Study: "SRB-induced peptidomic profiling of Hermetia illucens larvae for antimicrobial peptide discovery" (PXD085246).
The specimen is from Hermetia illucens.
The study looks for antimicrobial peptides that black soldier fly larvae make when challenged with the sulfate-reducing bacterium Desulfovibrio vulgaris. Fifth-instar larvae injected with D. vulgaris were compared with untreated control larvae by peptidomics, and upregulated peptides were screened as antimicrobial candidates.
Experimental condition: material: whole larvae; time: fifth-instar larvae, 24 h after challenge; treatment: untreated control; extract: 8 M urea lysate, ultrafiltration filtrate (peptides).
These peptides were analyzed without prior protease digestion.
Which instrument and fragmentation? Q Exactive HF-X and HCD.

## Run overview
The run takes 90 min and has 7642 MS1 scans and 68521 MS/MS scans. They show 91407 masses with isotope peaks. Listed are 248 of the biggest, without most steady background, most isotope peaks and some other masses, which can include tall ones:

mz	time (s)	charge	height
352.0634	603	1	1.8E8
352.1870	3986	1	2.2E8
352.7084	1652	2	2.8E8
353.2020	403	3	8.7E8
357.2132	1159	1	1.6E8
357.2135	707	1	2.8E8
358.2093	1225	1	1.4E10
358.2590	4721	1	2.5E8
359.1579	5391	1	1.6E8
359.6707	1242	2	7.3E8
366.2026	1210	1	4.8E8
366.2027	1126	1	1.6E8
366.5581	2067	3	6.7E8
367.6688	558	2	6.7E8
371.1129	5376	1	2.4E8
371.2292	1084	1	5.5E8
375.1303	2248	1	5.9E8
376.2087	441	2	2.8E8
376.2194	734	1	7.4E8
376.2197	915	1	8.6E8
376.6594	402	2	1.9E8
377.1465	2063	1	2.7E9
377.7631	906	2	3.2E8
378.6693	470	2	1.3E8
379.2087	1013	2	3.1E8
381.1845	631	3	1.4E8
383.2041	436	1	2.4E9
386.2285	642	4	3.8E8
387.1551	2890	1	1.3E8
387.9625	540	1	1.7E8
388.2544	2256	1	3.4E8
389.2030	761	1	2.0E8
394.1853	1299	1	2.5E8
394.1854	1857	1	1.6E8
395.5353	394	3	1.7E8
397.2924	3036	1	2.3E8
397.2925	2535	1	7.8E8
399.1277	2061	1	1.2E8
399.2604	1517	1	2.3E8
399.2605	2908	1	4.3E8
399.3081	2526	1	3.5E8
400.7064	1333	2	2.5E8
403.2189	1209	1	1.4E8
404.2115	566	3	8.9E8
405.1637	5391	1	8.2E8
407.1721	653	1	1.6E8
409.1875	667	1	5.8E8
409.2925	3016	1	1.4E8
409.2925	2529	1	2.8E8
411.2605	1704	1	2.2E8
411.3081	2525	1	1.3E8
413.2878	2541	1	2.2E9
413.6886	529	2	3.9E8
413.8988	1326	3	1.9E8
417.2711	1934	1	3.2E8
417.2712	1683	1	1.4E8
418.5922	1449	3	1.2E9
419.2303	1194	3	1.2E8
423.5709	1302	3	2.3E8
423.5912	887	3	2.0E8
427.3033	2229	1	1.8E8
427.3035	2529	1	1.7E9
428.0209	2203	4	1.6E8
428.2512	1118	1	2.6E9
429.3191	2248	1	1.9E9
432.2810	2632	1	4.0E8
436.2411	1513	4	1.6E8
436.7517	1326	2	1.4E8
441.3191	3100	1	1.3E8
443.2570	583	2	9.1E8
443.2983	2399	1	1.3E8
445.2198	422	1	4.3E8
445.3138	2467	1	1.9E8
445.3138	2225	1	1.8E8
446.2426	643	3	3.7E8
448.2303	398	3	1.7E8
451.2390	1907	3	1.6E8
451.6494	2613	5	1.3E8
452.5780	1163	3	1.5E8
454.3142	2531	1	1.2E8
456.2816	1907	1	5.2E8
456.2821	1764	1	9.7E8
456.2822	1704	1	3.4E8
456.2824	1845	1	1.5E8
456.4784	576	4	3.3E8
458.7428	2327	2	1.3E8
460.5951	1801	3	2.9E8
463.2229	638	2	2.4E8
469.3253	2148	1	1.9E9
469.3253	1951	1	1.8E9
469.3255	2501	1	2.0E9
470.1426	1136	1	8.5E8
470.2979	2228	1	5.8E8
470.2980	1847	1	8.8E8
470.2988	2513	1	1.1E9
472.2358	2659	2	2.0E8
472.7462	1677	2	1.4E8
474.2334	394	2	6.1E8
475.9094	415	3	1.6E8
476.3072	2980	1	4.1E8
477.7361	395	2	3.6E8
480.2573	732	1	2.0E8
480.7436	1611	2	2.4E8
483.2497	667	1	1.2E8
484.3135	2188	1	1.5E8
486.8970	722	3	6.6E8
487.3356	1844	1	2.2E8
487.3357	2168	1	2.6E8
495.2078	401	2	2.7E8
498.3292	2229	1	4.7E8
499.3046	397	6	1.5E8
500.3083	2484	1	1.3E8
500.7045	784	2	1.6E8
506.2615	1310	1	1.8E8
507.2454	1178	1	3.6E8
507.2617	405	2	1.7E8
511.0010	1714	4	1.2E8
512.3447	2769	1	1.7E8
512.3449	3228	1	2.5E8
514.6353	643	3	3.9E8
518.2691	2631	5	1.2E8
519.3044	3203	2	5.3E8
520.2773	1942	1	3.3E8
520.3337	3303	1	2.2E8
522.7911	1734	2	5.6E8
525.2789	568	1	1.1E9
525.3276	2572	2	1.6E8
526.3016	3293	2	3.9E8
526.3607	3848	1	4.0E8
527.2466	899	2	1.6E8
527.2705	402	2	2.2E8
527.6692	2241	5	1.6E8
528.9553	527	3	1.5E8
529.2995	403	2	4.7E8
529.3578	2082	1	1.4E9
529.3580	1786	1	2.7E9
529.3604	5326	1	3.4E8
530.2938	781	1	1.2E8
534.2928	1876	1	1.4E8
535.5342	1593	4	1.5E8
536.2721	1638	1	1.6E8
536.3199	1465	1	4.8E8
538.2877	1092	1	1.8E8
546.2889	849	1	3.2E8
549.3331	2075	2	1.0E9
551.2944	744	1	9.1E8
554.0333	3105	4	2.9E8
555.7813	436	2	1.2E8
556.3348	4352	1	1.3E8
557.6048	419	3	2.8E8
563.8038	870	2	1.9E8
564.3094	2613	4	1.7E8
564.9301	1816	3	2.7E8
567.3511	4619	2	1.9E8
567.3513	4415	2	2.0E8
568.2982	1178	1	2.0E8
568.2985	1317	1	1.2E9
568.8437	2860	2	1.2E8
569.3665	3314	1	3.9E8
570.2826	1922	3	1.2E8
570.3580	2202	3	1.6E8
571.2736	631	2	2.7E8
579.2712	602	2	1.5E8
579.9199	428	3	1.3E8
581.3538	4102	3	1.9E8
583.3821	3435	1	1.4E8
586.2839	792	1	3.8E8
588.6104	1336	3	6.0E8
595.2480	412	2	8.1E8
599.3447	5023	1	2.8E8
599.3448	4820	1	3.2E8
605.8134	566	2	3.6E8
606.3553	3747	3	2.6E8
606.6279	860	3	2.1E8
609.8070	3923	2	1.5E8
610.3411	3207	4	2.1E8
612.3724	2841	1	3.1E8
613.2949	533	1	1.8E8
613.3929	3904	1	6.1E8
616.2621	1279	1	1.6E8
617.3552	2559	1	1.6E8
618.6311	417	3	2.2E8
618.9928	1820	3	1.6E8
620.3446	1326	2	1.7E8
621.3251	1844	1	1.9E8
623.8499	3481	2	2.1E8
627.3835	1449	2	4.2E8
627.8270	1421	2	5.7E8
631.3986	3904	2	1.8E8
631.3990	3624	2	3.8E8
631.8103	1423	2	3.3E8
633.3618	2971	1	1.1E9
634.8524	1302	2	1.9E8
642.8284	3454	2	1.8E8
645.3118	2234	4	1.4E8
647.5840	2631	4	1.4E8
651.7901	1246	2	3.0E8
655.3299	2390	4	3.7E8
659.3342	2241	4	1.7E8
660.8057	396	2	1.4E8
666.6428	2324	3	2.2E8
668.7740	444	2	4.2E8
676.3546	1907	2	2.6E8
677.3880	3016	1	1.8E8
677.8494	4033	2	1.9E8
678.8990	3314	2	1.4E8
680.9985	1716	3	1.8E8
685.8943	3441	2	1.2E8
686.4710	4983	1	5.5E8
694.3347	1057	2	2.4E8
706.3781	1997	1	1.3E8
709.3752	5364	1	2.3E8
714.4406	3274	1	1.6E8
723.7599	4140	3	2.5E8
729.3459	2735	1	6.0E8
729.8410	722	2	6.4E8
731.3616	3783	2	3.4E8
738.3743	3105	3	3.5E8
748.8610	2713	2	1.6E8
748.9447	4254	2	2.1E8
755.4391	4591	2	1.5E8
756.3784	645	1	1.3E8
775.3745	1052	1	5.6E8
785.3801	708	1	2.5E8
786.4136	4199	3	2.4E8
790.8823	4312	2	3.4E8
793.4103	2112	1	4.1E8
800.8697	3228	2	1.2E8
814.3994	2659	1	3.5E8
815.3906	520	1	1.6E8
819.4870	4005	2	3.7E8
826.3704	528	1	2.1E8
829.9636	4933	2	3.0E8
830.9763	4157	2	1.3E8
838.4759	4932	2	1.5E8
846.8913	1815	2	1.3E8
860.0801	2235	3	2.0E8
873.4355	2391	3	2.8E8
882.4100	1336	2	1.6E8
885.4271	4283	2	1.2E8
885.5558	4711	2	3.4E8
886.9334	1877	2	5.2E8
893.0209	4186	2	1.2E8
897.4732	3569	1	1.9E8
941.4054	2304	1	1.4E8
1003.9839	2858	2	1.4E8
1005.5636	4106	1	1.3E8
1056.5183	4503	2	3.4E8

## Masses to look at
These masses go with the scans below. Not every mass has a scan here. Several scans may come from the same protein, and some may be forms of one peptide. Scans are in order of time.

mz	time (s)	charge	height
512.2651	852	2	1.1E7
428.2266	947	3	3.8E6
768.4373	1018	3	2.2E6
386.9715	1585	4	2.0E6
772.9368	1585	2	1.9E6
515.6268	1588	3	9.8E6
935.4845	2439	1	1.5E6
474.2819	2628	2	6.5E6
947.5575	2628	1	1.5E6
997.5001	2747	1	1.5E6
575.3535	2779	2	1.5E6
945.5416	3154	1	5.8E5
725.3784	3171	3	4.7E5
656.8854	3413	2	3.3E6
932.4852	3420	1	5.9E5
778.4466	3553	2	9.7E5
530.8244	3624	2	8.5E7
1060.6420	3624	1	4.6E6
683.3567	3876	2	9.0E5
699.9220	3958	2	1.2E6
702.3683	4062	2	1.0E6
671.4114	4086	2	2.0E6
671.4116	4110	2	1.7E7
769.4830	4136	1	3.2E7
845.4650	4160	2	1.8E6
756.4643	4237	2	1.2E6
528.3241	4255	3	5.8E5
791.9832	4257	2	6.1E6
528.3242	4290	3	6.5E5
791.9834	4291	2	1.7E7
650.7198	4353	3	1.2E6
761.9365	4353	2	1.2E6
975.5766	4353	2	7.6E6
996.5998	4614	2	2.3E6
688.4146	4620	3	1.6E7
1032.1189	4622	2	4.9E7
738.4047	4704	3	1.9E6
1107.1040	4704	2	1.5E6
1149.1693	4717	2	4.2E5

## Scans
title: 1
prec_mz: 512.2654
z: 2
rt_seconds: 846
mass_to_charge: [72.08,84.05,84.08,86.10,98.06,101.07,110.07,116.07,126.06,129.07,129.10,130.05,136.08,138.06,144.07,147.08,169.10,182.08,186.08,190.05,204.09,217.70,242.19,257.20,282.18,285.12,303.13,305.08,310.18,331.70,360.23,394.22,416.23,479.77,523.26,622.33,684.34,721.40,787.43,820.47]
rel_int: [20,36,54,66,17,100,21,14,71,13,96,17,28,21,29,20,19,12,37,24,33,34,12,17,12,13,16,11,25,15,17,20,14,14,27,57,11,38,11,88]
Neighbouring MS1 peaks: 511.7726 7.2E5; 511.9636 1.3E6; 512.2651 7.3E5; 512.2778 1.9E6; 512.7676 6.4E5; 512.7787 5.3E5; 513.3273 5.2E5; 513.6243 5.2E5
Sequence: SSQVVARNY (99%)
Fragment ions:
- immonium V, 72.08
- immonium Q-NH3, 84.05
- immonium Q, 101.07
- immonium Y, 136.08
- a2, 147.08
- y1, 182.08
- b3-H2O, 285.12
- b3, 303.13
- y4, 523.26
- y5, 622.33
- y6, 721.40

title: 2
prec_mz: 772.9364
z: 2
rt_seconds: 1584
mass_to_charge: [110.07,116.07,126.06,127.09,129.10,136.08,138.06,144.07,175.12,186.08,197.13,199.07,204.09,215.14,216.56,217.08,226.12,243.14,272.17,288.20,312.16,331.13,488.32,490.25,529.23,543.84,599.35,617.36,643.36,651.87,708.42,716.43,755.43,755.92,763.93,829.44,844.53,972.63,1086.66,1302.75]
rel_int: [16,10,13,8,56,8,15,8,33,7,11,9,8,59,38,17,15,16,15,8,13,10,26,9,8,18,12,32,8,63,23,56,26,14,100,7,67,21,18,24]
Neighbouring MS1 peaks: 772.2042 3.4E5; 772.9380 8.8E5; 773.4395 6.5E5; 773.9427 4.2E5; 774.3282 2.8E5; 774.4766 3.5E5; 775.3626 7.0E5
Sequence: EISENKKVESILR (99%)
Fragment ions:
- y1, 175.12
- internal SE-H2O, 199.07
- a2, 215.14
- internal SE, 217.08
- y2, 288.20
- b3-H2O, 312.16
- internal SEN, 331.13
- y4, 488.32
- y9++, 543.84
- y5-H2O, 599.35
- y5, 617.36
- y11-NH3++, 643.36
- y11++, 651.87
- y12++, 708.42
- y6, 716.43
- prec-H2O++, 763.93
- b7, 829.44
- y7, 844.53
- y8, 972.63
- y9, 1086.66
- y11, 1302.75

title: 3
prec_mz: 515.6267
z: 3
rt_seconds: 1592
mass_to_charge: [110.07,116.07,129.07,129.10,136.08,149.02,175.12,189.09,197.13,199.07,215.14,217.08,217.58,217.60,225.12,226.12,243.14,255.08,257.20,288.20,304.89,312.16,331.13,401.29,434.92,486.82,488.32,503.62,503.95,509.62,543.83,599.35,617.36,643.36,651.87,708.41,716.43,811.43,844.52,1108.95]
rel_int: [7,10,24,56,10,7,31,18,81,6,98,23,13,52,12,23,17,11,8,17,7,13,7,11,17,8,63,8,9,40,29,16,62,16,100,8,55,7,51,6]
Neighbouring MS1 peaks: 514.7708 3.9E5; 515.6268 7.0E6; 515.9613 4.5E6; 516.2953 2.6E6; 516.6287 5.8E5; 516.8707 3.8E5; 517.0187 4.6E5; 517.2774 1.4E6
Same neutral mass as scan 2, in a different charge state and at about the same time. Shared peaks include scan 2's y2, y4, y5, y6, y7, y9++, y11++ and y12++.
Sequence: EISENKKVESILR (99%)
Fragment ions:
- y1, 175.12
- internal SE-CO, 189.09
- internal SE-H2O, 199.07
- a2, 215.14
- internal SE, 217.08
- b2-H2O, 225.12
- internal NK, 243.14
- internal KK, 257.20
- y2, 288.20
- b3-H2O, 312.16
- internal SEN, 331.13
- y3, 401.29
- y11+++, 434.92
- y8++, 486.82
- y4, 488.32
- prec-H2O+++, 509.62
- y9++, 543.83
- y5-H2O, 599.35
- y5, 617.36
- y11-NH3++, 643.36
- y11++, 651.87
- y12++, 708.41
- y6, 716.43
- b7-H2O, 811.43
- y7, 844.52

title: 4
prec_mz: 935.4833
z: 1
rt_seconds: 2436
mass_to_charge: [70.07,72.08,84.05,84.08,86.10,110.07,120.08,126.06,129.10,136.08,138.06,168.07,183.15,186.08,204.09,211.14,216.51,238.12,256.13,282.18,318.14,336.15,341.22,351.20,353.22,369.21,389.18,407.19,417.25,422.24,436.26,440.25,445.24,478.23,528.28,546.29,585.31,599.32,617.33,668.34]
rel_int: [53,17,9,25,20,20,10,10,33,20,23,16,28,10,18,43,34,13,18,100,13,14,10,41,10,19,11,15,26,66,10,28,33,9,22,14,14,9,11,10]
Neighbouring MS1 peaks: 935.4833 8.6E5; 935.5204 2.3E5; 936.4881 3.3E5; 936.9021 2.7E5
Sequence: SAPLAYTAAA (90%)
Fragment ions:
- immonium P, 70.07
- immonium L/I, 86.10
- immonium Y, 136.08
- b3, 256.13
- internal APL, 282.18
- internal AYT-H2O, 318.14
- internal AYT, 336.15
- a4, 341.22
- internal APLA, 353.22
- b4, 369.21
- internal AYTA, 407.19
- b5-H2O, 422.24
- b5, 440.25
- internal PLAY, 445.24
- y5-H2O, 478.23
- internal PLAYT, 546.29
- b6-H2O, 585.31
- internal PLAYTA, 617.33

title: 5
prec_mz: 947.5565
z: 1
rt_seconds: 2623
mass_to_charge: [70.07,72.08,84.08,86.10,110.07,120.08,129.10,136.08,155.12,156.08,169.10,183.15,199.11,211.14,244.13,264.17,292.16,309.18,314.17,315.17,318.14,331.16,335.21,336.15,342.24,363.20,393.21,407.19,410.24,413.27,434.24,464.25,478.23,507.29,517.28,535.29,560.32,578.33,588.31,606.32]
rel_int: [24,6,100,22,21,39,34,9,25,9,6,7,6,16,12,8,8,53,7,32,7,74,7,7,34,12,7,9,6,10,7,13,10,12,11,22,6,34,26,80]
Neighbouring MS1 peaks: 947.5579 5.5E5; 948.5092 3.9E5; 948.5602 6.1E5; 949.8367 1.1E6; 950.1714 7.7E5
Sequence: KYTAAAPLL (99%)
Fragment ions:
- immonium P, 70.07
- immonium K-NH3, 84.08
- immonium L/I, 86.10
- immonium Y, 136.08
- internal TAA, 244.13
- a2, 264.17
- b2, 292.16
- internal TAAA, 315.17
- internal YTA-H2O, 318.14
- internal YTA, 336.15
- y3, 342.24
- b3, 393.21
- internal YTAA, 407.19
- y4, 413.27
- b4, 464.25
- a5, 507.29
- b5-H2O, 517.28
- b5, 535.29
- a6, 578.33
- b6-H2O, 588.31
- b6, 606.32

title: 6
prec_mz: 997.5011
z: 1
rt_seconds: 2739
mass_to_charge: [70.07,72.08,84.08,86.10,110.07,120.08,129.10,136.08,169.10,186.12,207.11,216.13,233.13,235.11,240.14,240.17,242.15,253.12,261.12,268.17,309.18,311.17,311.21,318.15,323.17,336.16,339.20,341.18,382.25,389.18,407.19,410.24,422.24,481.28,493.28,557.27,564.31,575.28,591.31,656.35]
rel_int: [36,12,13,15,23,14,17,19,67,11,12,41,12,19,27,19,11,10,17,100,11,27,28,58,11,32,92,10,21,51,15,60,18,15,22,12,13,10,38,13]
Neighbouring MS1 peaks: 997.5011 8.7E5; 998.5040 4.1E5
Sequence: AYTAPAVAAY (90%)
Fragment ions:
- immonium P, 70.07
- immonium V, 72.08
- immonium Y, 136.08
- a2, 207.11
- b2, 235.11
- internal APA, 240.14
- internal AVA, 242.15
- y2, 253.12
- internal PAV, 268.17
- b3, 336.16
- internal APAV, 339.20
- internal TAPA, 341.18
- b4, 407.19
- internal PAVAA, 410.24
- b6-H2O, 557.27
- b6, 575.28
- y6, 591.31
- b7-H2O, 656.35

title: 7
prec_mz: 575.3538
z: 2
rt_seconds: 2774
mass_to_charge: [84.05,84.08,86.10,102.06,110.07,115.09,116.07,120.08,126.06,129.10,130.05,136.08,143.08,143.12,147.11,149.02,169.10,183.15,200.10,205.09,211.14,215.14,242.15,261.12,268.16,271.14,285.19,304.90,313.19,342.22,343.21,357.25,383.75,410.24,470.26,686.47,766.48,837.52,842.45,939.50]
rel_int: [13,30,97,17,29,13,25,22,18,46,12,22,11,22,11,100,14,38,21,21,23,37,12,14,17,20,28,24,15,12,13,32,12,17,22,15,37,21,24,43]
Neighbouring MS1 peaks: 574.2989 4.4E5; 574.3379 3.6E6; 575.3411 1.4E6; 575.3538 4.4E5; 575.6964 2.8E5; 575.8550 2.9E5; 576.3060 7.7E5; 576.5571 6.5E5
Sequence: AAGIAPAVAAPLK (99%)
Fragment ions:
- immonium K-NH3, 84.08
- immonium L/I, 86.10
- a2, 115.09
- y1-H2O, 129.10
- b2, 143.08
- y1, 147.11
- b3, 200.10
- internal AGI, 242.15
- internal PAV, 268.16
- a4, 285.19
- b4, 313.19
- y3, 357.25
- y8++, 383.75
- internal PAVAA, 410.24
- y8, 766.48
- y9, 837.52

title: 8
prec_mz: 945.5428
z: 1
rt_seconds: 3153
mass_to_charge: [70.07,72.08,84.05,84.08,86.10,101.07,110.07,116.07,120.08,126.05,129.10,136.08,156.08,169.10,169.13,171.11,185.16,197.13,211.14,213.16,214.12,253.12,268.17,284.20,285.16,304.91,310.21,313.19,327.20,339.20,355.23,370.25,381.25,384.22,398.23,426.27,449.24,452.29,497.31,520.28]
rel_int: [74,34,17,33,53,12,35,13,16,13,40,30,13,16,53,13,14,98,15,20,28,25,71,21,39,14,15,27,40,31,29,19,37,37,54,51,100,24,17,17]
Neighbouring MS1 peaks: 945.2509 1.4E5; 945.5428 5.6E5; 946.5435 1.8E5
Sequence: LVAAAAPVAY (95%)
Fragment ions:
- immonium P, 70.07
- immonium V, 72.08
- immonium L/I, 86.10
- immonium Y, 136.08
- a2, 185.16
- b2, 213.16
- internal AAA, 214.12
- y2, 253.12
- internal APV, 268.17
- b3, 284.20
- internal AAAA, 285.16
- internal VAAA, 313.19
- internal AAPV, 339.20
- b4, 355.23
- b5, 426.27
- y4, 449.24
- b6, 497.31
- y5, 520.28

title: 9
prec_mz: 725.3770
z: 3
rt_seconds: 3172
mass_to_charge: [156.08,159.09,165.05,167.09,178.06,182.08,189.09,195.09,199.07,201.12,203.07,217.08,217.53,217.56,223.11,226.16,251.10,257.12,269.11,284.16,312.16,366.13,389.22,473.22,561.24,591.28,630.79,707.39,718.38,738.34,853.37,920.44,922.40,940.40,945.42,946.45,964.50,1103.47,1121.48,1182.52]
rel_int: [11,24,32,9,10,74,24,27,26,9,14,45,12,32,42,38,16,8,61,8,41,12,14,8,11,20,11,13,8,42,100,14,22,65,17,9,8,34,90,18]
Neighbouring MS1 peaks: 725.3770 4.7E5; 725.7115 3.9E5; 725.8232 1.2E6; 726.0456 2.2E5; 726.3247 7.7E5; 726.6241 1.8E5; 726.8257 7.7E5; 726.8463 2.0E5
Sequence: GHFGRDGFAWEQAKKLVLD (60%); or none of these (40%)
Fragment ions:
- immonium W, 159.09
- a2, 167.09
- b2, 195.09
- b9++, 473.22
- b11++, 630.79
- b9, 945.42
- b17++, 964.50

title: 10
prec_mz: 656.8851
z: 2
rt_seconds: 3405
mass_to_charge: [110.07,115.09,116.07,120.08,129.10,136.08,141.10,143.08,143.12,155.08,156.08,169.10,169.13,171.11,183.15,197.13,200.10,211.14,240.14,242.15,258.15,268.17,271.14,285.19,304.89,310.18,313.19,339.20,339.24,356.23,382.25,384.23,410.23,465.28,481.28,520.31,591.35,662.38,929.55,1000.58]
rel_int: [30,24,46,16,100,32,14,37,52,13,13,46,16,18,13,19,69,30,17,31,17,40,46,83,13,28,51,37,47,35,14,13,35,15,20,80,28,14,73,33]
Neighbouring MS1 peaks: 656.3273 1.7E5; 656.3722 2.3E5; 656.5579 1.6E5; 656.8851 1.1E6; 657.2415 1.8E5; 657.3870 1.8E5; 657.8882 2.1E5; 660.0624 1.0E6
Relative to scan 7, this peptide measures about 163.06 Da heavier. The peaks in common include that scan's b2, b3 and b4. Shifted by that mass, divided by the ion's charge: scan 7's y1 to 310.18 (y2 here), y3 to 520.31 (y4 here), y8 to 929.55 (y9 here), y8++ to 465.28 (y9++ here), y9 to 1000.58 (y10 here).
Sequence: AAGIAPAVAAPLKY (99%)
Fragment ions:
- a2, 115.09
- immonium Y, 136.08
- b2, 143.08
- b3, 200.10
- internal APA, 240.14
- internal AGI, 242.15
- internal PAV, 268.17
- a4, 285.19
- y2, 310.18
- b4, 313.19
- internal GIAP, 339.20
- internal PLK, 339.24
- a5, 356.23
- b5, 384.23
- y9++, 465.28
- b6, 481.28
- y4, 520.31
- y5, 591.35
- y6, 662.38
- y9, 929.55
- y10, 1000.58

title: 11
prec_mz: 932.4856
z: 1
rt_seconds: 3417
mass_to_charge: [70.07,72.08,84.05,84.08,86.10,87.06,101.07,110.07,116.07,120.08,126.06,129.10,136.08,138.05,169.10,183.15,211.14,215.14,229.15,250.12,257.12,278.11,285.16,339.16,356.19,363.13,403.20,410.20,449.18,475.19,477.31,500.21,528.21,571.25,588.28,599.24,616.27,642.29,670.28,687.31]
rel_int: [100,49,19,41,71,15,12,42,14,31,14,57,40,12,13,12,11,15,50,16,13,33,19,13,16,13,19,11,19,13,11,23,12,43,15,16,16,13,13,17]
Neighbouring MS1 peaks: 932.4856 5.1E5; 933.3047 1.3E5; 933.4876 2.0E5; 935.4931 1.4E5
Sequence: NYNGIAAPL (40%); or NYNGLAAPL (40%); or none of these (20%)
Fragment ions (best match):
- immonium P, 70.07
- immonium L/I, 86.10
- a1, 87.06
- immonium Y, 136.08
- y2-H2O, 211.14
- y2, 229.15
- a2, 250.12
- b2, 278.11
- internal NGI, 285.16
- internal NGIA, 356.19
- b4, 449.18
- b6-NH3, 616.27
- b7-NH3, 687.31

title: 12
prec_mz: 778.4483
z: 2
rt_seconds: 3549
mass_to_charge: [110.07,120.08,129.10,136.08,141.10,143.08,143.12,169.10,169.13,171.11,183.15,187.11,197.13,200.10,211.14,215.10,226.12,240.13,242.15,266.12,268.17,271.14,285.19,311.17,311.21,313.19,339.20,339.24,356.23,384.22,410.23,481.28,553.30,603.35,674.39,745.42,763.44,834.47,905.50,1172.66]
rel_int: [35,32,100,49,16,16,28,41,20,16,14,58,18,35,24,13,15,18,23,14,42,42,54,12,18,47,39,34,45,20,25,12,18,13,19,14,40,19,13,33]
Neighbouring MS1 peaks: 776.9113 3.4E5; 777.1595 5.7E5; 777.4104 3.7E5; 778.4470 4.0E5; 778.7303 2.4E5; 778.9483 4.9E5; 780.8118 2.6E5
Against scan 10, this peptide measures about 243.13 Da heavier. Shared peaks include that scan's b2, b3, b4, b5 and b6. Moved by the same mass: that scan's y2 to 553.30 (y5 here), y4 to 763.44 (y7 here), y5 to 834.47 (y8 here), y9 to 1172.66 (y12 here).
Sequence: AAGIAPAVAAPLKYTAA (99%)
Fragment ions:
- immonium Y, 136.08
- b2, 143.08
- b3, 200.10
- internal APA, 240.13
- internal AGI, 242.15
- internal PAV, 268.17
- a4, 285.19
- b4, 313.19
- internal GIAP, 339.20
- internal PLK, 339.24
- a5, 356.23
- b5, 384.22
- b6, 481.28
- y5, 553.30
- internal PLKYT, 603.35
- internal PLKYTA, 674.39
- y7-H2O, 745.42
- y7, 763.44
- y8, 834.47
- y12, 1172.66

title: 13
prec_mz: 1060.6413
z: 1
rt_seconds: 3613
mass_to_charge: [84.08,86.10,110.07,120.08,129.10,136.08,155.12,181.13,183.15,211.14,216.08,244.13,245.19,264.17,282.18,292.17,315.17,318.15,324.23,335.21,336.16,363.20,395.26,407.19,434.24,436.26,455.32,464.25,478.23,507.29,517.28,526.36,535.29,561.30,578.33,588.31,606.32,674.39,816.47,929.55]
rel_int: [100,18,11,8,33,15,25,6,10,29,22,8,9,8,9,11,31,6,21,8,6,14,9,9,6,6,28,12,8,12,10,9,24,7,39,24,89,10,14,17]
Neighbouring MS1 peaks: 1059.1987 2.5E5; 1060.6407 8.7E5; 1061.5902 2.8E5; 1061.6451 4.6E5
Against scan 5, the neutral mass is about 113.08 Da heavier. Recurring here: scan 5's b2, b4, b5 and b6. Moved by the same mass: scan 5's y3 to 455.32 (y4 here), y4 to 526.36 (y5 here).
Sequence: KYTAAAPLLL (98%)
Fragment ions:
- immonium K-NH3, 84.08
- immonium L/I, 86.10
- immonium Y, 136.08
- internal TAA, 244.13
- y2, 245.19
- a2, 264.17
- internal APL, 282.18
- b2, 292.17
- internal TAAA, 315.17
- internal YTA-H2O, 318.15
- internal PLL, 324.23
- internal YTA, 336.16
- internal APLL, 395.26
- internal YTAA, 407.19
- a4, 436.26
- y4, 455.32
- b4, 464.25
- a5, 507.29
- b5-H2O, 517.28
- y5, 526.36
- b5, 535.29
- a6, 578.33
- b6-H2O, 588.31
- b6, 606.32
- b8, 816.47
- b9, 929.55

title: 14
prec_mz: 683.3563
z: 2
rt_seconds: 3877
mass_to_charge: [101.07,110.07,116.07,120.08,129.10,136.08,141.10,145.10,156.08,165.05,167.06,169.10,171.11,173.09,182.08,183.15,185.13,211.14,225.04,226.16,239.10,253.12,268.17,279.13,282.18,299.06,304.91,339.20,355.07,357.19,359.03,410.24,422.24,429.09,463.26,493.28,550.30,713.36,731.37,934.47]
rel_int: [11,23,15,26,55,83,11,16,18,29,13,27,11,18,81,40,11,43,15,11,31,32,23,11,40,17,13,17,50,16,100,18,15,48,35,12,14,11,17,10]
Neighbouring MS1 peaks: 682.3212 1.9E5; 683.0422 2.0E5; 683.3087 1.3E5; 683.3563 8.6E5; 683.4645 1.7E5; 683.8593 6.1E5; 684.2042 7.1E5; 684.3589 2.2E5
Sequence: TAPAVAAYSAPLAY (60%); or PAVAAYSAPLAYTA (30%)
Fragment ions (best match):
- immonium Y, 136.08
- a2, 145.10
- b2, 173.09
- y1, 182.08
- y2, 253.12
- internal PAV, 268.17
- internal APL, 282.18
- internal APAV, 339.20
- internal PAVAA, 410.24
- b5-H2O, 422.24
- y4, 463.26
- b6-H2O, 493.28

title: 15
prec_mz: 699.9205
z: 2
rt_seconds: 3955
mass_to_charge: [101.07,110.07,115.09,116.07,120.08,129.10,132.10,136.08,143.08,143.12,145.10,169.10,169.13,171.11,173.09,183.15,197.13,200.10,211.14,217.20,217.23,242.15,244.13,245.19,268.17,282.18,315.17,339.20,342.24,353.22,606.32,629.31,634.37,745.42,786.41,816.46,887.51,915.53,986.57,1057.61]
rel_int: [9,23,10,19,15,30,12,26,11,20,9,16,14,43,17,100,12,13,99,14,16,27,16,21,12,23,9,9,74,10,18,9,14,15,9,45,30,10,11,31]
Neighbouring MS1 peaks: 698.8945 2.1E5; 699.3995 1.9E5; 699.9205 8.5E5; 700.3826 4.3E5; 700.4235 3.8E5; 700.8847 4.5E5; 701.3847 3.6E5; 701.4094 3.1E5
Against scan 5, the neutral mass is about 451.28 Da heavier. Recurring here: that scan's y3. Moved by the same mass: scan 5's b4 to 915.53 (b9 here), b5 to 986.57 (b10 here), b6 to 1057.61 (b11 here).
Sequence: VAAPLKYTAAAPLL (98%)
Fragment ions:
- y1, 132.10
- immonium Y, 136.08
- a2, 143.12
- b2, 171.11
- b3, 242.15
- internal TAA, 244.13
- y2, 245.19
- internal APL, 282.18
- internal TAAA, 315.17
- b4, 339.20
- y3, 342.24
- internal AAPL, 353.22
- b13++, 634.37
- b9, 915.53
- b10, 986.57
- b11, 1057.61

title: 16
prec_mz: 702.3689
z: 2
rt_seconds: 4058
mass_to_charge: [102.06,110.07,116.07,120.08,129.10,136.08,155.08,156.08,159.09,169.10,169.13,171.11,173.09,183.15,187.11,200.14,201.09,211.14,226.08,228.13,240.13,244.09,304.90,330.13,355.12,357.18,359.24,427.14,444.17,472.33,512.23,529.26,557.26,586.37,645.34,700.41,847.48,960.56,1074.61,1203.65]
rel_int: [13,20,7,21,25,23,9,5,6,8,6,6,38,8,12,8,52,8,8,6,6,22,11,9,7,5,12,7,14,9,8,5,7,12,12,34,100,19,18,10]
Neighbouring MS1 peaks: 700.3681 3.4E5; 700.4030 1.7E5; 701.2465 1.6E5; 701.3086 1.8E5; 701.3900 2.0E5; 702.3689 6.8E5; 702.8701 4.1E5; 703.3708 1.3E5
Sequence: AEENIFNNLRAL (99%)
Fragment ions:
- immonium E, 102.06
- immonium F, 120.08
- a2, 173.09
- internal NI-CO, 200.14
- b2, 201.09
- internal EN-H2O, 226.08
- internal NI, 228.13
- internal EN, 244.09
- b3, 330.13
- internal ENI, 357.18
- y3, 359.24
- b4-NH3, 427.14
- b4, 444.17
- y4, 472.33
- a5, 529.26
- b5, 557.26
- y5, 586.37
- y6, 700.41
- y7, 847.48
- y8, 960.56
- y9, 1074.61
- y10, 1203.65

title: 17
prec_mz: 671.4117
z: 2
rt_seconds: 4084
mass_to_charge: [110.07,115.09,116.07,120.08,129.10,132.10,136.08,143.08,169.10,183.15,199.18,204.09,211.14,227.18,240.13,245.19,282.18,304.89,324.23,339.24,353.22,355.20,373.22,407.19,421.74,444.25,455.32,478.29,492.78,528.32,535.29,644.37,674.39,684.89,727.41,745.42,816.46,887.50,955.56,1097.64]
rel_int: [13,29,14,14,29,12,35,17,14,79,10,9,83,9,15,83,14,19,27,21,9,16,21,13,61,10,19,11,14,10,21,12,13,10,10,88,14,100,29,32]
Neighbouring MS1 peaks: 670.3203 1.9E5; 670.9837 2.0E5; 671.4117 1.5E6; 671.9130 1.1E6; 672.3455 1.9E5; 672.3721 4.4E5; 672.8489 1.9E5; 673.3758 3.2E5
Against scan 13, the neutral mass is about 281.17 Da heavier. The peaks in common include that scan's y2 and y4. Shifted by that mass: that scan's b4 to 745.42 (b7 here), b5 to 816.46 (b8 here), b6 to 887.50 (b9 here), b8 to 1097.64 (b11 here).
Sequence: APLKYTAAAPLLL (99%)
Fragment ions:
- internal AA-CO, 115.09
- y1, 132.10
- immonium Y, 136.08
- internal AA, 143.08
- b2, 169.10
- internal PL-CO, 183.15
- internal PL, 211.14
- y2-H2O, 227.18
- internal AAP, 240.13
- y2, 245.19
- b3, 282.18
- internal PLL, 324.23
- internal PLK, 339.24
- internal AAPL, 353.22
- b7++, 373.22
- internal YTAA, 407.19
- b9++, 444.25
- y4, 455.32
- b10++, 492.78
- b6, 674.39
- b7-H2O, 727.41
- b7, 745.42
- b8, 816.46
- b9, 887.50
- b11, 1097.64

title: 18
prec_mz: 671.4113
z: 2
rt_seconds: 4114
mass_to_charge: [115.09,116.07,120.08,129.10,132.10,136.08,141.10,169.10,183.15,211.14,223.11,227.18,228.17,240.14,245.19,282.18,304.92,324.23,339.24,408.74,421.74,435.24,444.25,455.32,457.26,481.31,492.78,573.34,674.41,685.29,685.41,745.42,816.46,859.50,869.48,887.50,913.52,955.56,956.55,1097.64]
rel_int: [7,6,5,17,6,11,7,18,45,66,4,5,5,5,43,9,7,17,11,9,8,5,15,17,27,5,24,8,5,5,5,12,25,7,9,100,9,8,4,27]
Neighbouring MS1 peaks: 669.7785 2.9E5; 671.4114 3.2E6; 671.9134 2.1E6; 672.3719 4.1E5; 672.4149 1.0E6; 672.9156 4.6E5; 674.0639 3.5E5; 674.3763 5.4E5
The same precursor as scan 17. Recurring here: that scan's b8, b9, b9++, b10++, b11, y1, y2 and y4.
Sequence: APLKYTAAAPLLL (99%)
Fragment ions:
- y1, 132.10
- immonium Y, 136.08
- a2, 141.10
- b2, 169.10
- internal PL-CO, 183.15
- internal PL, 211.14
- y2-H2O, 227.18
- internal AAP, 240.14
- y2, 245.19
- b3, 282.18
- internal PLL, 324.23
- internal PLK, 339.24
- b8++, 408.74
- b9-H2O++, 435.24
- b9++, 444.25
- y4, 455.32
- b10++, 492.78
- b5, 573.34
- b7, 745.42
- b8, 816.46
- b9-H2O, 869.48
- b9, 887.50
- b11, 1097.64

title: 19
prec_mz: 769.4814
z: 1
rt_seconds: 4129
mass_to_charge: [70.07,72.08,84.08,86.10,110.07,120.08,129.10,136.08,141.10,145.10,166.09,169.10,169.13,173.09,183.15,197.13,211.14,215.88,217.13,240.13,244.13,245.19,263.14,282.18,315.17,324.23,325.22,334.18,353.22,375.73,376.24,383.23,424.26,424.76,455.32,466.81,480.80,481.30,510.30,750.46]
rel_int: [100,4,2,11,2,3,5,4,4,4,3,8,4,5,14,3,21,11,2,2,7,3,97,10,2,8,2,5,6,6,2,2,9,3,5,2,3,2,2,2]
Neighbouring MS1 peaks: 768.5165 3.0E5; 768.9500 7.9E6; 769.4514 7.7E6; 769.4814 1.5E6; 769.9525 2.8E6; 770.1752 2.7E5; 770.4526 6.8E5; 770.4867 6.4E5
Against scan 13, this peptide measures about 291.16 Da lighter. Recurring here: that scan's y2 and y4. Shifted by that mass: scan 13's b4 to 173.09 (b2 here), b5 to 244.13 (b3 here), b6 to 315.17 (b4 here).
Sequence: TAAAPLLL (85%); or none of these (15%)
Fragment ions:
- immonium P, 70.07
- immonium L/I, 86.10
- a2, 145.10
- b2, 173.09
- internal AAP, 240.13
- b3, 244.13
- y2, 245.19
- internal APL, 282.18
- b4, 315.17
- internal PLL, 324.23
- internal AAPL, 353.22
- y4, 455.32

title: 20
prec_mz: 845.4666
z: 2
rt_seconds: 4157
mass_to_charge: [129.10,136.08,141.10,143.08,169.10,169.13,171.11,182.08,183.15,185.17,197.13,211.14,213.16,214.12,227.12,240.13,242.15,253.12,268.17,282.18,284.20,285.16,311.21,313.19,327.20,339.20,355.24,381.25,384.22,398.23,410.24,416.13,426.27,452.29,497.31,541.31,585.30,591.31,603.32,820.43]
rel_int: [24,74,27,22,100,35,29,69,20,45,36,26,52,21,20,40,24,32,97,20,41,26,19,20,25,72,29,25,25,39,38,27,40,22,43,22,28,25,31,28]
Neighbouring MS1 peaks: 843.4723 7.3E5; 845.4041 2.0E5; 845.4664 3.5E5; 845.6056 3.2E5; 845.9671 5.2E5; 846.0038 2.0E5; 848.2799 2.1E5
Against scan 8, this peptide measures about 744.38 Da heavier. The peaks in common include that scan's b2, b3, b4, b5, b6 and y2.
Sequence: LVAAAAPVAYTAPAVAAY (90%)
Fragment ions:
- immonium Y, 136.08
- y1, 182.08
- a2, 185.17
- b2, 213.16
- internal AAA, 214.12
- internal AAP, 240.13
- internal VAA, 242.15
- y2, 253.12
- internal APV, 268.17
- b3, 284.20
- internal AAAA, 285.16
- internal VAAA, 313.19
- internal AAPV, 339.20
- b4, 355.24
- internal PAVAA, 410.24
- b5, 426.27
- b6, 497.31
- y6, 591.31
- internal PVAYTA, 603.32

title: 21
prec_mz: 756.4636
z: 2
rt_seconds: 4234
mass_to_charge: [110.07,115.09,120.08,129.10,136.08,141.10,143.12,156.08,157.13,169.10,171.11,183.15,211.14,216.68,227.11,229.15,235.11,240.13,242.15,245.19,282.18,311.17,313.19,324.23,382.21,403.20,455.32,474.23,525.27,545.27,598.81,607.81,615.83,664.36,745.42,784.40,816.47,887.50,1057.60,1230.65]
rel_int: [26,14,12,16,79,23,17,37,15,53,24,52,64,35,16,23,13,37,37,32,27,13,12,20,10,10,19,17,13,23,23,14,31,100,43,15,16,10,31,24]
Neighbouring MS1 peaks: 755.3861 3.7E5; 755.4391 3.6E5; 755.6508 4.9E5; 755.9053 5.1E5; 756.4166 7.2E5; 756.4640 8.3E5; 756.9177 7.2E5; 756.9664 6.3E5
Against scan 15, this peptide measures about 113.09 Da heavier. Recurring here: that scan's b2, b3, b11 and y2. Moved by the same mass: that scan's y3 to 455.32 (y4 here).
Sequence: VAAPLKYTAAAPLLL (65%); or none of these (35%)
Fragment ions:
- immonium Y, 136.08
- a2, 143.12
- b2, 171.11
- internal AAP, 240.13
- b3, 242.15
- y2, 245.19
- internal APL, 282.18
- internal AAAP, 311.17
- internal PLL, 324.23
- y4, 455.32
- b11, 1057.60

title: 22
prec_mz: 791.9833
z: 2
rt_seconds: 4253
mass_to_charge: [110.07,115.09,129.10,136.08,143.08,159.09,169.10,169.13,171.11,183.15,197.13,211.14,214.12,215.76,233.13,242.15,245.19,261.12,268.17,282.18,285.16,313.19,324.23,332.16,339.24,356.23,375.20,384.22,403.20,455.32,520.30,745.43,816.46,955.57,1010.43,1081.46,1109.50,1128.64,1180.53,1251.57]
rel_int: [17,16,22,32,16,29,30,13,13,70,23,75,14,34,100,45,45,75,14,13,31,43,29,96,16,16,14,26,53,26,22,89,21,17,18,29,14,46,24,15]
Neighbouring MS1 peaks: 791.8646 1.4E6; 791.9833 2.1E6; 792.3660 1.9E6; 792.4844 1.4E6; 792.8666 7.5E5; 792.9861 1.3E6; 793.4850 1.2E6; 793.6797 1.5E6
Relative to scan 17, the neutral mass is about 241.14 Da heavier. Recurring here: scan 17's y2 and y4. Moved by the same mass: scan 17's b9 to 1128.64 (b12 here).
Sequence: AVAAPLKYTAAAPLLL (90%)
Fragment ions:
- immonium Y, 136.08
- b2, 171.11
- internal AAA, 214.12
- b3, 242.15
- y2, 245.19
- internal APL, 282.18
- b4, 313.19
- internal PLL, 324.23
- y4, 455.32
- b11-H2O++, 520.30
- b12, 1128.64

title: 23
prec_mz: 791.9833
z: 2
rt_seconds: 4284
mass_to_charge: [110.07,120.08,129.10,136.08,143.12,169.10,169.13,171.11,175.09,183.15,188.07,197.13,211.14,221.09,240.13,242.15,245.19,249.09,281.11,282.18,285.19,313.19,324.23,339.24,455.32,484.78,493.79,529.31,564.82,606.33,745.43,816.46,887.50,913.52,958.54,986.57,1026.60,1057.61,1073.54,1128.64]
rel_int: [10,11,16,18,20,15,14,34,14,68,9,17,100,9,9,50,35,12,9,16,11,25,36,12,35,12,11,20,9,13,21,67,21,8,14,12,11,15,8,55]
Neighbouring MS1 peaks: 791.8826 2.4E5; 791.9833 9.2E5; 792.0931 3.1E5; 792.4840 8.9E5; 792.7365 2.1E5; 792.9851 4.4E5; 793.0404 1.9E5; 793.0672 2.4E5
The same precursor as scan 22. Recurring here: that scan's b2, b3, b4, b12, y2 and y4.
Sequence: AVAAPLKYTAAAPLLL (90%)
Fragment ions:
- immonium Y, 136.08
- a2, 143.12
- b2, 171.11
- internal AAP, 240.13
- b3, 242.15
- y2, 245.19
- internal APL, 282.18
- a4, 285.19
- b4, 313.19
- internal PLL, 324.23
- internal PLK, 339.24
- y4, 455.32
- b10-H2O++, 484.78
- b10++, 493.79
- b11++, 529.31
- b12++, 564.82
- b10, 986.57
- b11, 1057.61
- b12, 1128.64

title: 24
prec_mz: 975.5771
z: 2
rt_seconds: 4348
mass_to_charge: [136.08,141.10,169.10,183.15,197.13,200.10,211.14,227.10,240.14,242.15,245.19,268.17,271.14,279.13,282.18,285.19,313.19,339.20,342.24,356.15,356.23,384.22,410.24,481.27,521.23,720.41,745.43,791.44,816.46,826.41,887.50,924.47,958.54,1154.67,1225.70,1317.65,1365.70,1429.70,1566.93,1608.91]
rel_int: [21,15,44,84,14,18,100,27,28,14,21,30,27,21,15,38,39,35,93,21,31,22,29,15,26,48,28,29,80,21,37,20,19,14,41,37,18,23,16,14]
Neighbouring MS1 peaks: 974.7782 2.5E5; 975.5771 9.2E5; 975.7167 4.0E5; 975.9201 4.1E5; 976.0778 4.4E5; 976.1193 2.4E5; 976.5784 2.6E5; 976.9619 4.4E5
Relative to scan 12, this peptide measures about 394.26 Da heavier. The peaks in common include scan 12's b3, b4, b5 and b6. Shifted by that mass: that scan's y12 to 1566.93 (y16 here).
Sequence: AAGIAPAVAAPLKYTAAAPLL (90%)
Fragment ions:
- immonium Y, 136.08
- b3, 200.10
- internal APA, 240.14
- internal AGI, 242.15
- y2, 245.19
- internal PAV, 268.17
- internal IAP, 282.18
- a4, 285.19
- b4, 313.19
- internal GIAP, 339.20
- y3, 342.24
- a5, 356.23
- b5, 384.22
- internal PAVAA, 410.24
- b6, 481.27
- y16, 1566.93
- b18, 1608.91

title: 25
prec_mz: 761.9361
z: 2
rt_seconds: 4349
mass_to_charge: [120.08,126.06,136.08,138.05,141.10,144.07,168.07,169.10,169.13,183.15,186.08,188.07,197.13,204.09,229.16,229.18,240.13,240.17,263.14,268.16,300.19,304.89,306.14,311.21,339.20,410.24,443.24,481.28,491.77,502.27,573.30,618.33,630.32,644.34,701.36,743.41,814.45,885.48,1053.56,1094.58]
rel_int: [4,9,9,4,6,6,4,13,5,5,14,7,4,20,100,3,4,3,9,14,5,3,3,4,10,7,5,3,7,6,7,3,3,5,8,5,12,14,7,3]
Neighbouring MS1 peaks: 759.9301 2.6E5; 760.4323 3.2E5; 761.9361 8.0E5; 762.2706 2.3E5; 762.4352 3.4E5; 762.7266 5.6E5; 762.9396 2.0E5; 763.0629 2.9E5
Sequence: APVAYAAGIAPAVAAPL (99%)
Fragment ions:
- immonium Y, 136.08
- a2, 141.10
- b2, 169.10
- internal PV-CO, 169.13
- internal PV, 197.13
- y2, 229.16
- internal APA, 240.13
- a3, 240.17
- b3, 268.16
- y3, 300.19
- internal AYA, 306.14
- a4, 311.21
- b4, 339.20
- internal PAVAA, 410.24
- b5, 502.27
- b6, 573.30
- b7, 644.34
- b8, 701.36
- b9, 814.45
- b10, 885.48

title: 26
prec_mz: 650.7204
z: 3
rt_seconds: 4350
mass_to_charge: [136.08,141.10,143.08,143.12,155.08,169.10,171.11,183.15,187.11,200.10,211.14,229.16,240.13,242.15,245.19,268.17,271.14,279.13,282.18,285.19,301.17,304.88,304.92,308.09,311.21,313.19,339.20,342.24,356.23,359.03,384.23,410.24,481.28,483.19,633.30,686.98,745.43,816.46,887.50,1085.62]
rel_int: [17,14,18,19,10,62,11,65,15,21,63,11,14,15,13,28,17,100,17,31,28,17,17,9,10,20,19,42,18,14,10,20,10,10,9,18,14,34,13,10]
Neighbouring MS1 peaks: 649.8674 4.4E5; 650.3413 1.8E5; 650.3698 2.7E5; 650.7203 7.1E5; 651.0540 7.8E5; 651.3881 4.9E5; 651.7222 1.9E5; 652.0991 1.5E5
Same neutral mass as scan 24, in a different charge state and at about the same time. Shared peaks include scan 24's b3, b4, b5, b6, y2 and y3.
Sequence: AAGIAPAVAAPLKYTAAAPLL (90%)
Fragment ions:
- immonium Y, 136.08
- b2, 143.08
- b3, 200.10
- y2, 245.19
- a4, 285.19
- b4, 313.19
- y3, 342.24
- a5, 356.23
- b5, 384.23
- b6, 481.28

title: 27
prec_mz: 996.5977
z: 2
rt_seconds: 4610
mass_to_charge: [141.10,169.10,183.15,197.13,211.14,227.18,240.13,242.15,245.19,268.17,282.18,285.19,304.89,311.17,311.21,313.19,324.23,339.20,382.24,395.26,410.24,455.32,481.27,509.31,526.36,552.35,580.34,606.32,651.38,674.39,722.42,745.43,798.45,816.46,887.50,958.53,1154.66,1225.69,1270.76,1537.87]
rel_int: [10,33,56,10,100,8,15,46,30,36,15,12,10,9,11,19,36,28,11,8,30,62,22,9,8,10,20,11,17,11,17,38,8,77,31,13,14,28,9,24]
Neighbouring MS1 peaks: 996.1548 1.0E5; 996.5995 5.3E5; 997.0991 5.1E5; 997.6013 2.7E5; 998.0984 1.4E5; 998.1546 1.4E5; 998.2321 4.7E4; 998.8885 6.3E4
Compared with scan 22, the neutral mass is about 409.23 Da heavier. The peaks in common include that scan's y2 and y4. Shifted by that mass: that scan's b2 to 580.34 (b7 here), b3 to 651.38 (b8 here), b4 to 722.42 (b9 here), b12 to 1537.87 (b17 here).
Sequence: AGIAPAVAAPLKYTAAAPLLL (99%)
Fragment ions:
- y2-H2O, 227.18
- internal APA, 240.13
- b3, 242.15
- y2, 245.19
- internal PAV, 268.17
- internal IAP, 282.18
- a4, 285.19
- internal AAAP, 311.17
- b4, 313.19
- internal PLL, 324.23
- internal GIAP, 339.20
- a5, 382.24
- internal APLL, 395.26
- b5, 410.24
- y4, 455.32
- b6, 481.27
- y5, 526.36
- a7, 552.35
- b7, 580.34
- b8, 651.38
- internal PLKYTA, 674.39
- b9, 722.42
- y12, 1270.76
- b17, 1537.87

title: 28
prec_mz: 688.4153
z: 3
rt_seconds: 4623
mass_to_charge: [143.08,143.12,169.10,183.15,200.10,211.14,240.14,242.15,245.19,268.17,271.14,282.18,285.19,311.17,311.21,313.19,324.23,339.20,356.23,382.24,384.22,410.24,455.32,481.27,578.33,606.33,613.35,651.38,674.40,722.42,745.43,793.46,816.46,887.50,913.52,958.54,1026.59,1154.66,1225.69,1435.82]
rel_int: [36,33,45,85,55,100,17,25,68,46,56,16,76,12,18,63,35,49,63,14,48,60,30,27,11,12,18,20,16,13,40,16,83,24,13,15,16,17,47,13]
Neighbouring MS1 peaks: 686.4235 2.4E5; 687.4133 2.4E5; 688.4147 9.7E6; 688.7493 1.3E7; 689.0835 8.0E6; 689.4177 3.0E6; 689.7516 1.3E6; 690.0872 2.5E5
Compared with scan 27, the neutral mass is about 71.04 Da heavier. The peaks in common include that scan's y2 and y4. Shifted by that mass: scan 27's b3 to 313.19 (b4 here), b4 to 384.22 (b5 here), b5 to 481.27 (b6 here), b7 to 651.38 (b8 here), b8 to 722.42 (b9 here).
Sequence: AAGIAPAVAAPLKYTAAAPLLL (90%)
Fragment ions:
- b2, 143.08
- b3, 200.10
- internal APA, 240.14
- internal AGI, 242.15
- y2, 245.19
- internal PAV, 268.17
- internal IAP, 282.18
- a4, 285.19
- internal AAAP, 311.17
- b4, 313.19
- internal PLL, 324.23
- internal GIAP, 339.20
- a5, 356.23
- b5, 384.22
- internal PAVAA, 410.24
- y4, 455.32
- b6, 481.27
- b8, 651.38
- b9, 722.42
- b10, 793.46

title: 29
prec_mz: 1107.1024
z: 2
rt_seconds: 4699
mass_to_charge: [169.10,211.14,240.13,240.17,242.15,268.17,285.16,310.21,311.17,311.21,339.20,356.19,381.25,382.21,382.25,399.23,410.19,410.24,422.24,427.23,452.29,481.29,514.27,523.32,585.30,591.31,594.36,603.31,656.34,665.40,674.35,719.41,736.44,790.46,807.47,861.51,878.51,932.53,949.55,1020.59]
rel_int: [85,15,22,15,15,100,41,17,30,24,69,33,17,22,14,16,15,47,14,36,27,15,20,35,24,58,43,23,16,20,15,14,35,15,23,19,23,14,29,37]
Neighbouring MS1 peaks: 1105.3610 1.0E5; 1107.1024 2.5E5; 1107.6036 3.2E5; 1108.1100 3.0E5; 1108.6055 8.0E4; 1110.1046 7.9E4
Against scan 20, this peptide measures about 523.27 Da heavier. Recurring here: scan 20's y6. Shifted by that mass: that scan's b2 to 736.44 (b8 here), b3 to 807.47 (b9 here), b4 to 878.51 (b10 here), b5 to 949.55 (b11 here), b6 to 1020.59 (b12 here).
Sequence: NGLAAPLVAAAAPVAYTAPAVAAY (90%)
Fragment ions:
- internal AAP, 240.13
- internal GLA, 242.15
- internal APV, 268.17
- b3, 285.16
- internal PLV, 310.21
- internal AAAP, 311.17
- internal AAPV, 339.20
- b4, 356.19
- internal APLV, 381.25
- a5, 399.23
- internal PAVAA, 410.24
- b5, 427.23
- internal PLVAA, 452.29
- internal PLVAAA, 523.32
- y6, 591.31
- internal PVAYTA, 603.31
- b8-NH3, 719.41
- b8, 736.44
- b9, 807.47
- b10, 878.51
- b11, 949.55
- b12, 1020.59

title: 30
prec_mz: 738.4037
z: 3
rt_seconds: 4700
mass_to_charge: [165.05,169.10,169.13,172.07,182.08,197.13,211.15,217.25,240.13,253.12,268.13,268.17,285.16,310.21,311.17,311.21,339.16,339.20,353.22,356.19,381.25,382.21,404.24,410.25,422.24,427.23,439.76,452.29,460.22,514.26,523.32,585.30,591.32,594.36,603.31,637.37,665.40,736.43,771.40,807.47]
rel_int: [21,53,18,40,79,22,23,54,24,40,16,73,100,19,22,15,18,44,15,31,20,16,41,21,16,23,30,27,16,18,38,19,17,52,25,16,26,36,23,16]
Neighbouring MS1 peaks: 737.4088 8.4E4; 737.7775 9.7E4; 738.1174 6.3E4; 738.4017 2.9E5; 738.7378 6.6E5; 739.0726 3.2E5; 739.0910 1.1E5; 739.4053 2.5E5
The same neutral mass as scan 29, in a different charge state and at about the same time. Shared peaks include scan 29's b3, b4, b5, b8, b9 and y6.
Sequence: NGLAAPLVAAAAPVAYTAPAVAAY (90%)
Fragment ions:
- b2, 172.07
- y1, 182.08
- internal AAP, 240.13
- y2, 253.12
- b3-NH3, 268.13
- internal APV, 268.17
- b3, 285.16
- internal PLV, 310.21
- internal AAAP, 311.17
- b4-NH3, 339.16
- internal AAPV, 339.20
- internal LAAP, 353.22
- b4, 356.19
- internal APLV, 381.25
- b5, 427.23
- internal PLVAA, 452.29
- internal PLVAAA, 523.32
- y6, 591.32
- internal PVAYTA, 603.31
- b7, 637.37
- b8, 736.43
- b9, 807.47

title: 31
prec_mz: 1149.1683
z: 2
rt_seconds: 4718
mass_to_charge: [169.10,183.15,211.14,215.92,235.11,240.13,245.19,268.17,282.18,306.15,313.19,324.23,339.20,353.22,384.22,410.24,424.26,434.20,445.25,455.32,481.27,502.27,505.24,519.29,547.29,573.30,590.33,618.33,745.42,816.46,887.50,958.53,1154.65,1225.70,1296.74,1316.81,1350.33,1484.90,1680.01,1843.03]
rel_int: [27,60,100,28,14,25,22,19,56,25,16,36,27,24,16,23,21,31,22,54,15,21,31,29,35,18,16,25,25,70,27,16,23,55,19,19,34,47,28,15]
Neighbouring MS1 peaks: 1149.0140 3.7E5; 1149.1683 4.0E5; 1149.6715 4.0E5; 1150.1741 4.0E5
Compared with scan 28, this peptide measures about 234.10 Da heavier. Recurring here: scan 28's y2 and y4. Moved by the same mass: scan 28's b3 to 434.20 (b5 here), b4 to 547.29 (b6 here), b5 to 618.33 (b7 here).
Sequence: AYAAGIAPAVAAPLKYTAAAPLLL (90%)
Fragment ions:
- b2, 235.11
- internal APA, 240.13
- y2, 245.19
- internal PAV, 268.17
- internal IAP, 282.18
- b3, 306.15
- internal AAGI, 313.19
- internal PLL, 324.23
- internal GIAP, 339.20
- internal IAPA, 353.22
- b5, 434.20
- y4, 455.32
- a6, 519.29
- b6, 547.29
- a7, 590.33
- b7, 618.33
- y17, 1680.01
- b20, 1843.03

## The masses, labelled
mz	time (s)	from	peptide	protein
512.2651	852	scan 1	SSQVVARNY	Uncharacterized protein (A0A7R8UKU6)
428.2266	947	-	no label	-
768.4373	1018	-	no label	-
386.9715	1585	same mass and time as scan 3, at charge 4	EISENKKVESILR	Shell matrix protein (A0A7R8Z0Y7)
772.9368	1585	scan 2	EISENKKVESILR	Shell matrix protein (A0A7R8Z0Y7)
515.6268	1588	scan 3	EISENKKVESILR	Shell matrix protein (A0A7R8Z0Y7)
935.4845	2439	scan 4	SAPLAYTAAA	Uncharacterized protein (A0A7R8UKU6)
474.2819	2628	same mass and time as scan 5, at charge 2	KYTAAAPLL	Uncharacterized protein (A0A7R8UKU6)
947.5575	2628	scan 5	KYTAAAPLL	Uncharacterized protein (A0A7R8UKU6)
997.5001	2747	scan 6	AYTAPAVAAY	Uncharacterized protein (A0A7R8UKU6)
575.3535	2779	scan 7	AAGIAPAVAAPLK	Uncharacterized protein (A0A7R8UKU6)
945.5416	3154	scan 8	LVAAAAPVAY	Uncharacterized protein (A0A7R8UKU6)
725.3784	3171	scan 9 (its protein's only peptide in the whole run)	GHFGRDGFAWEQAKKLVLD (uncertain)	S-adenosylmethionine synthase (A0A7R8URN9), if the peptide is right (rests on one peptide)
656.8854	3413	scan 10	AAGIAPAVAAPLKY	Uncharacterized protein (A0A7R8UKU6)
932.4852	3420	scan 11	NYNGIAAPL (only a guess)	Uncharacterized protein (A0A7R8UKU6), if the peptide is right
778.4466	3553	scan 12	AAGIAPAVAAPLKYTAA	Uncharacterized protein (A0A7R8UKU6)
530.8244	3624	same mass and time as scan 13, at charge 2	KYTAAAPLLL	Uncharacterized protein (A0A7R8UKU6)
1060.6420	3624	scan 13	KYTAAAPLLL	Uncharacterized protein (A0A7R8UKU6)
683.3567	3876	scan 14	TAPAVAAYSAPLAY (uncertain)	Uncharacterized protein (A0A7R8UKU6), if the peptide is right
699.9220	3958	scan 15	VAAPLKYTAAAPLL	Uncharacterized protein (A0A7R8UKU6)
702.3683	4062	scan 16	AEENIFNNLRAL	Shell matrix protein (A0A7R8Z0Y7)
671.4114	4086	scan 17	APLKYTAAAPLLL	Uncharacterized protein (A0A7R8UKU6)
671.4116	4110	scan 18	APLKYTAAAPLLL	Uncharacterized protein (A0A7R8UKU6)
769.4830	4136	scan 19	TAAAPLLL	Uncharacterized protein (A0A7R8UKU6)
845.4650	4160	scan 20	LVAAAAPVAYTAPAVAAY	Uncharacterized protein (A0A7R8UKU6)
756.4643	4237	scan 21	VAAPLKYTAAAPLLL (uncertain)	Uncharacterized protein (A0A7R8UKU6), if the peptide is right
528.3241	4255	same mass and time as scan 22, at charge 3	AVAAPLKYTAAAPLLL	Uncharacterized protein (A0A7R8UKU6)
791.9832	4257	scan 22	AVAAPLKYTAAAPLLL	Uncharacterized protein (A0A7R8UKU6)
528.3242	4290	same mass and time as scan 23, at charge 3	AVAAPLKYTAAAPLLL	Uncharacterized protein (A0A7R8UKU6)
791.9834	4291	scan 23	AVAAPLKYTAAAPLLL	Uncharacterized protein (A0A7R8UKU6)
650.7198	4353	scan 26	AAGIAPAVAAPLKYTAAAPLL	Uncharacterized protein (A0A7R8UKU6)
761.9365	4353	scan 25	APVAYAAGIAPAVAAPL	Uncharacterized protein (A0A7R8UKU6)
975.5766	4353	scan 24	AAGIAPAVAAPLKYTAAAPLL	Uncharacterized protein (A0A7R8UKU6)
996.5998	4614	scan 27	AGIAPAVAAPLKYTAAAPLLL	Uncharacterized protein (A0A7R8UKU6)
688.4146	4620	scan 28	AAGIAPAVAAPLKYTAAAPLLL	Uncharacterized protein (A0A7R8UKU6)
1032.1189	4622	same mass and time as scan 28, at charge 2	AAGIAPAVAAPLKYTAAAPLLL	Uncharacterized protein (A0A7R8UKU6)
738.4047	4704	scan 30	NGLAAPLVAAAAPVAYTAPAVAAY	Uncharacterized protein (A0A7R8UKU6)
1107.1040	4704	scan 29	NGLAAPLVAAAAPVAYTAPAVAAY	Uncharacterized protein (A0A7R8UKU6)
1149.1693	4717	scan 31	AYAAGIAPAVAAPLKYTAAAPLLL	Uncharacterized protein (A0A7R8UKU6)

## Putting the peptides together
- Scans 1, 4, 5, 6, 7, 8, 10, 12, 13, 15, 17, 18, 19, 20, 22, 23, 24, 25, 26, 27, 28, 29, 30 and 31: 20 peptides of Uncharacterized protein (HERILL_LOCUS5708, A0A7R8UKU6). These scans cover residues 42-111 of its 111 residues. Scans 11, 14 and 21 may belong here too.
- Scans 2, 3 and 16: 2 peptides of Shell matrix protein (HERILL_LOCUS11776, A0A7R8Z0Y7). These scans cover residues 85-96 and 422-434 of its 769 residues.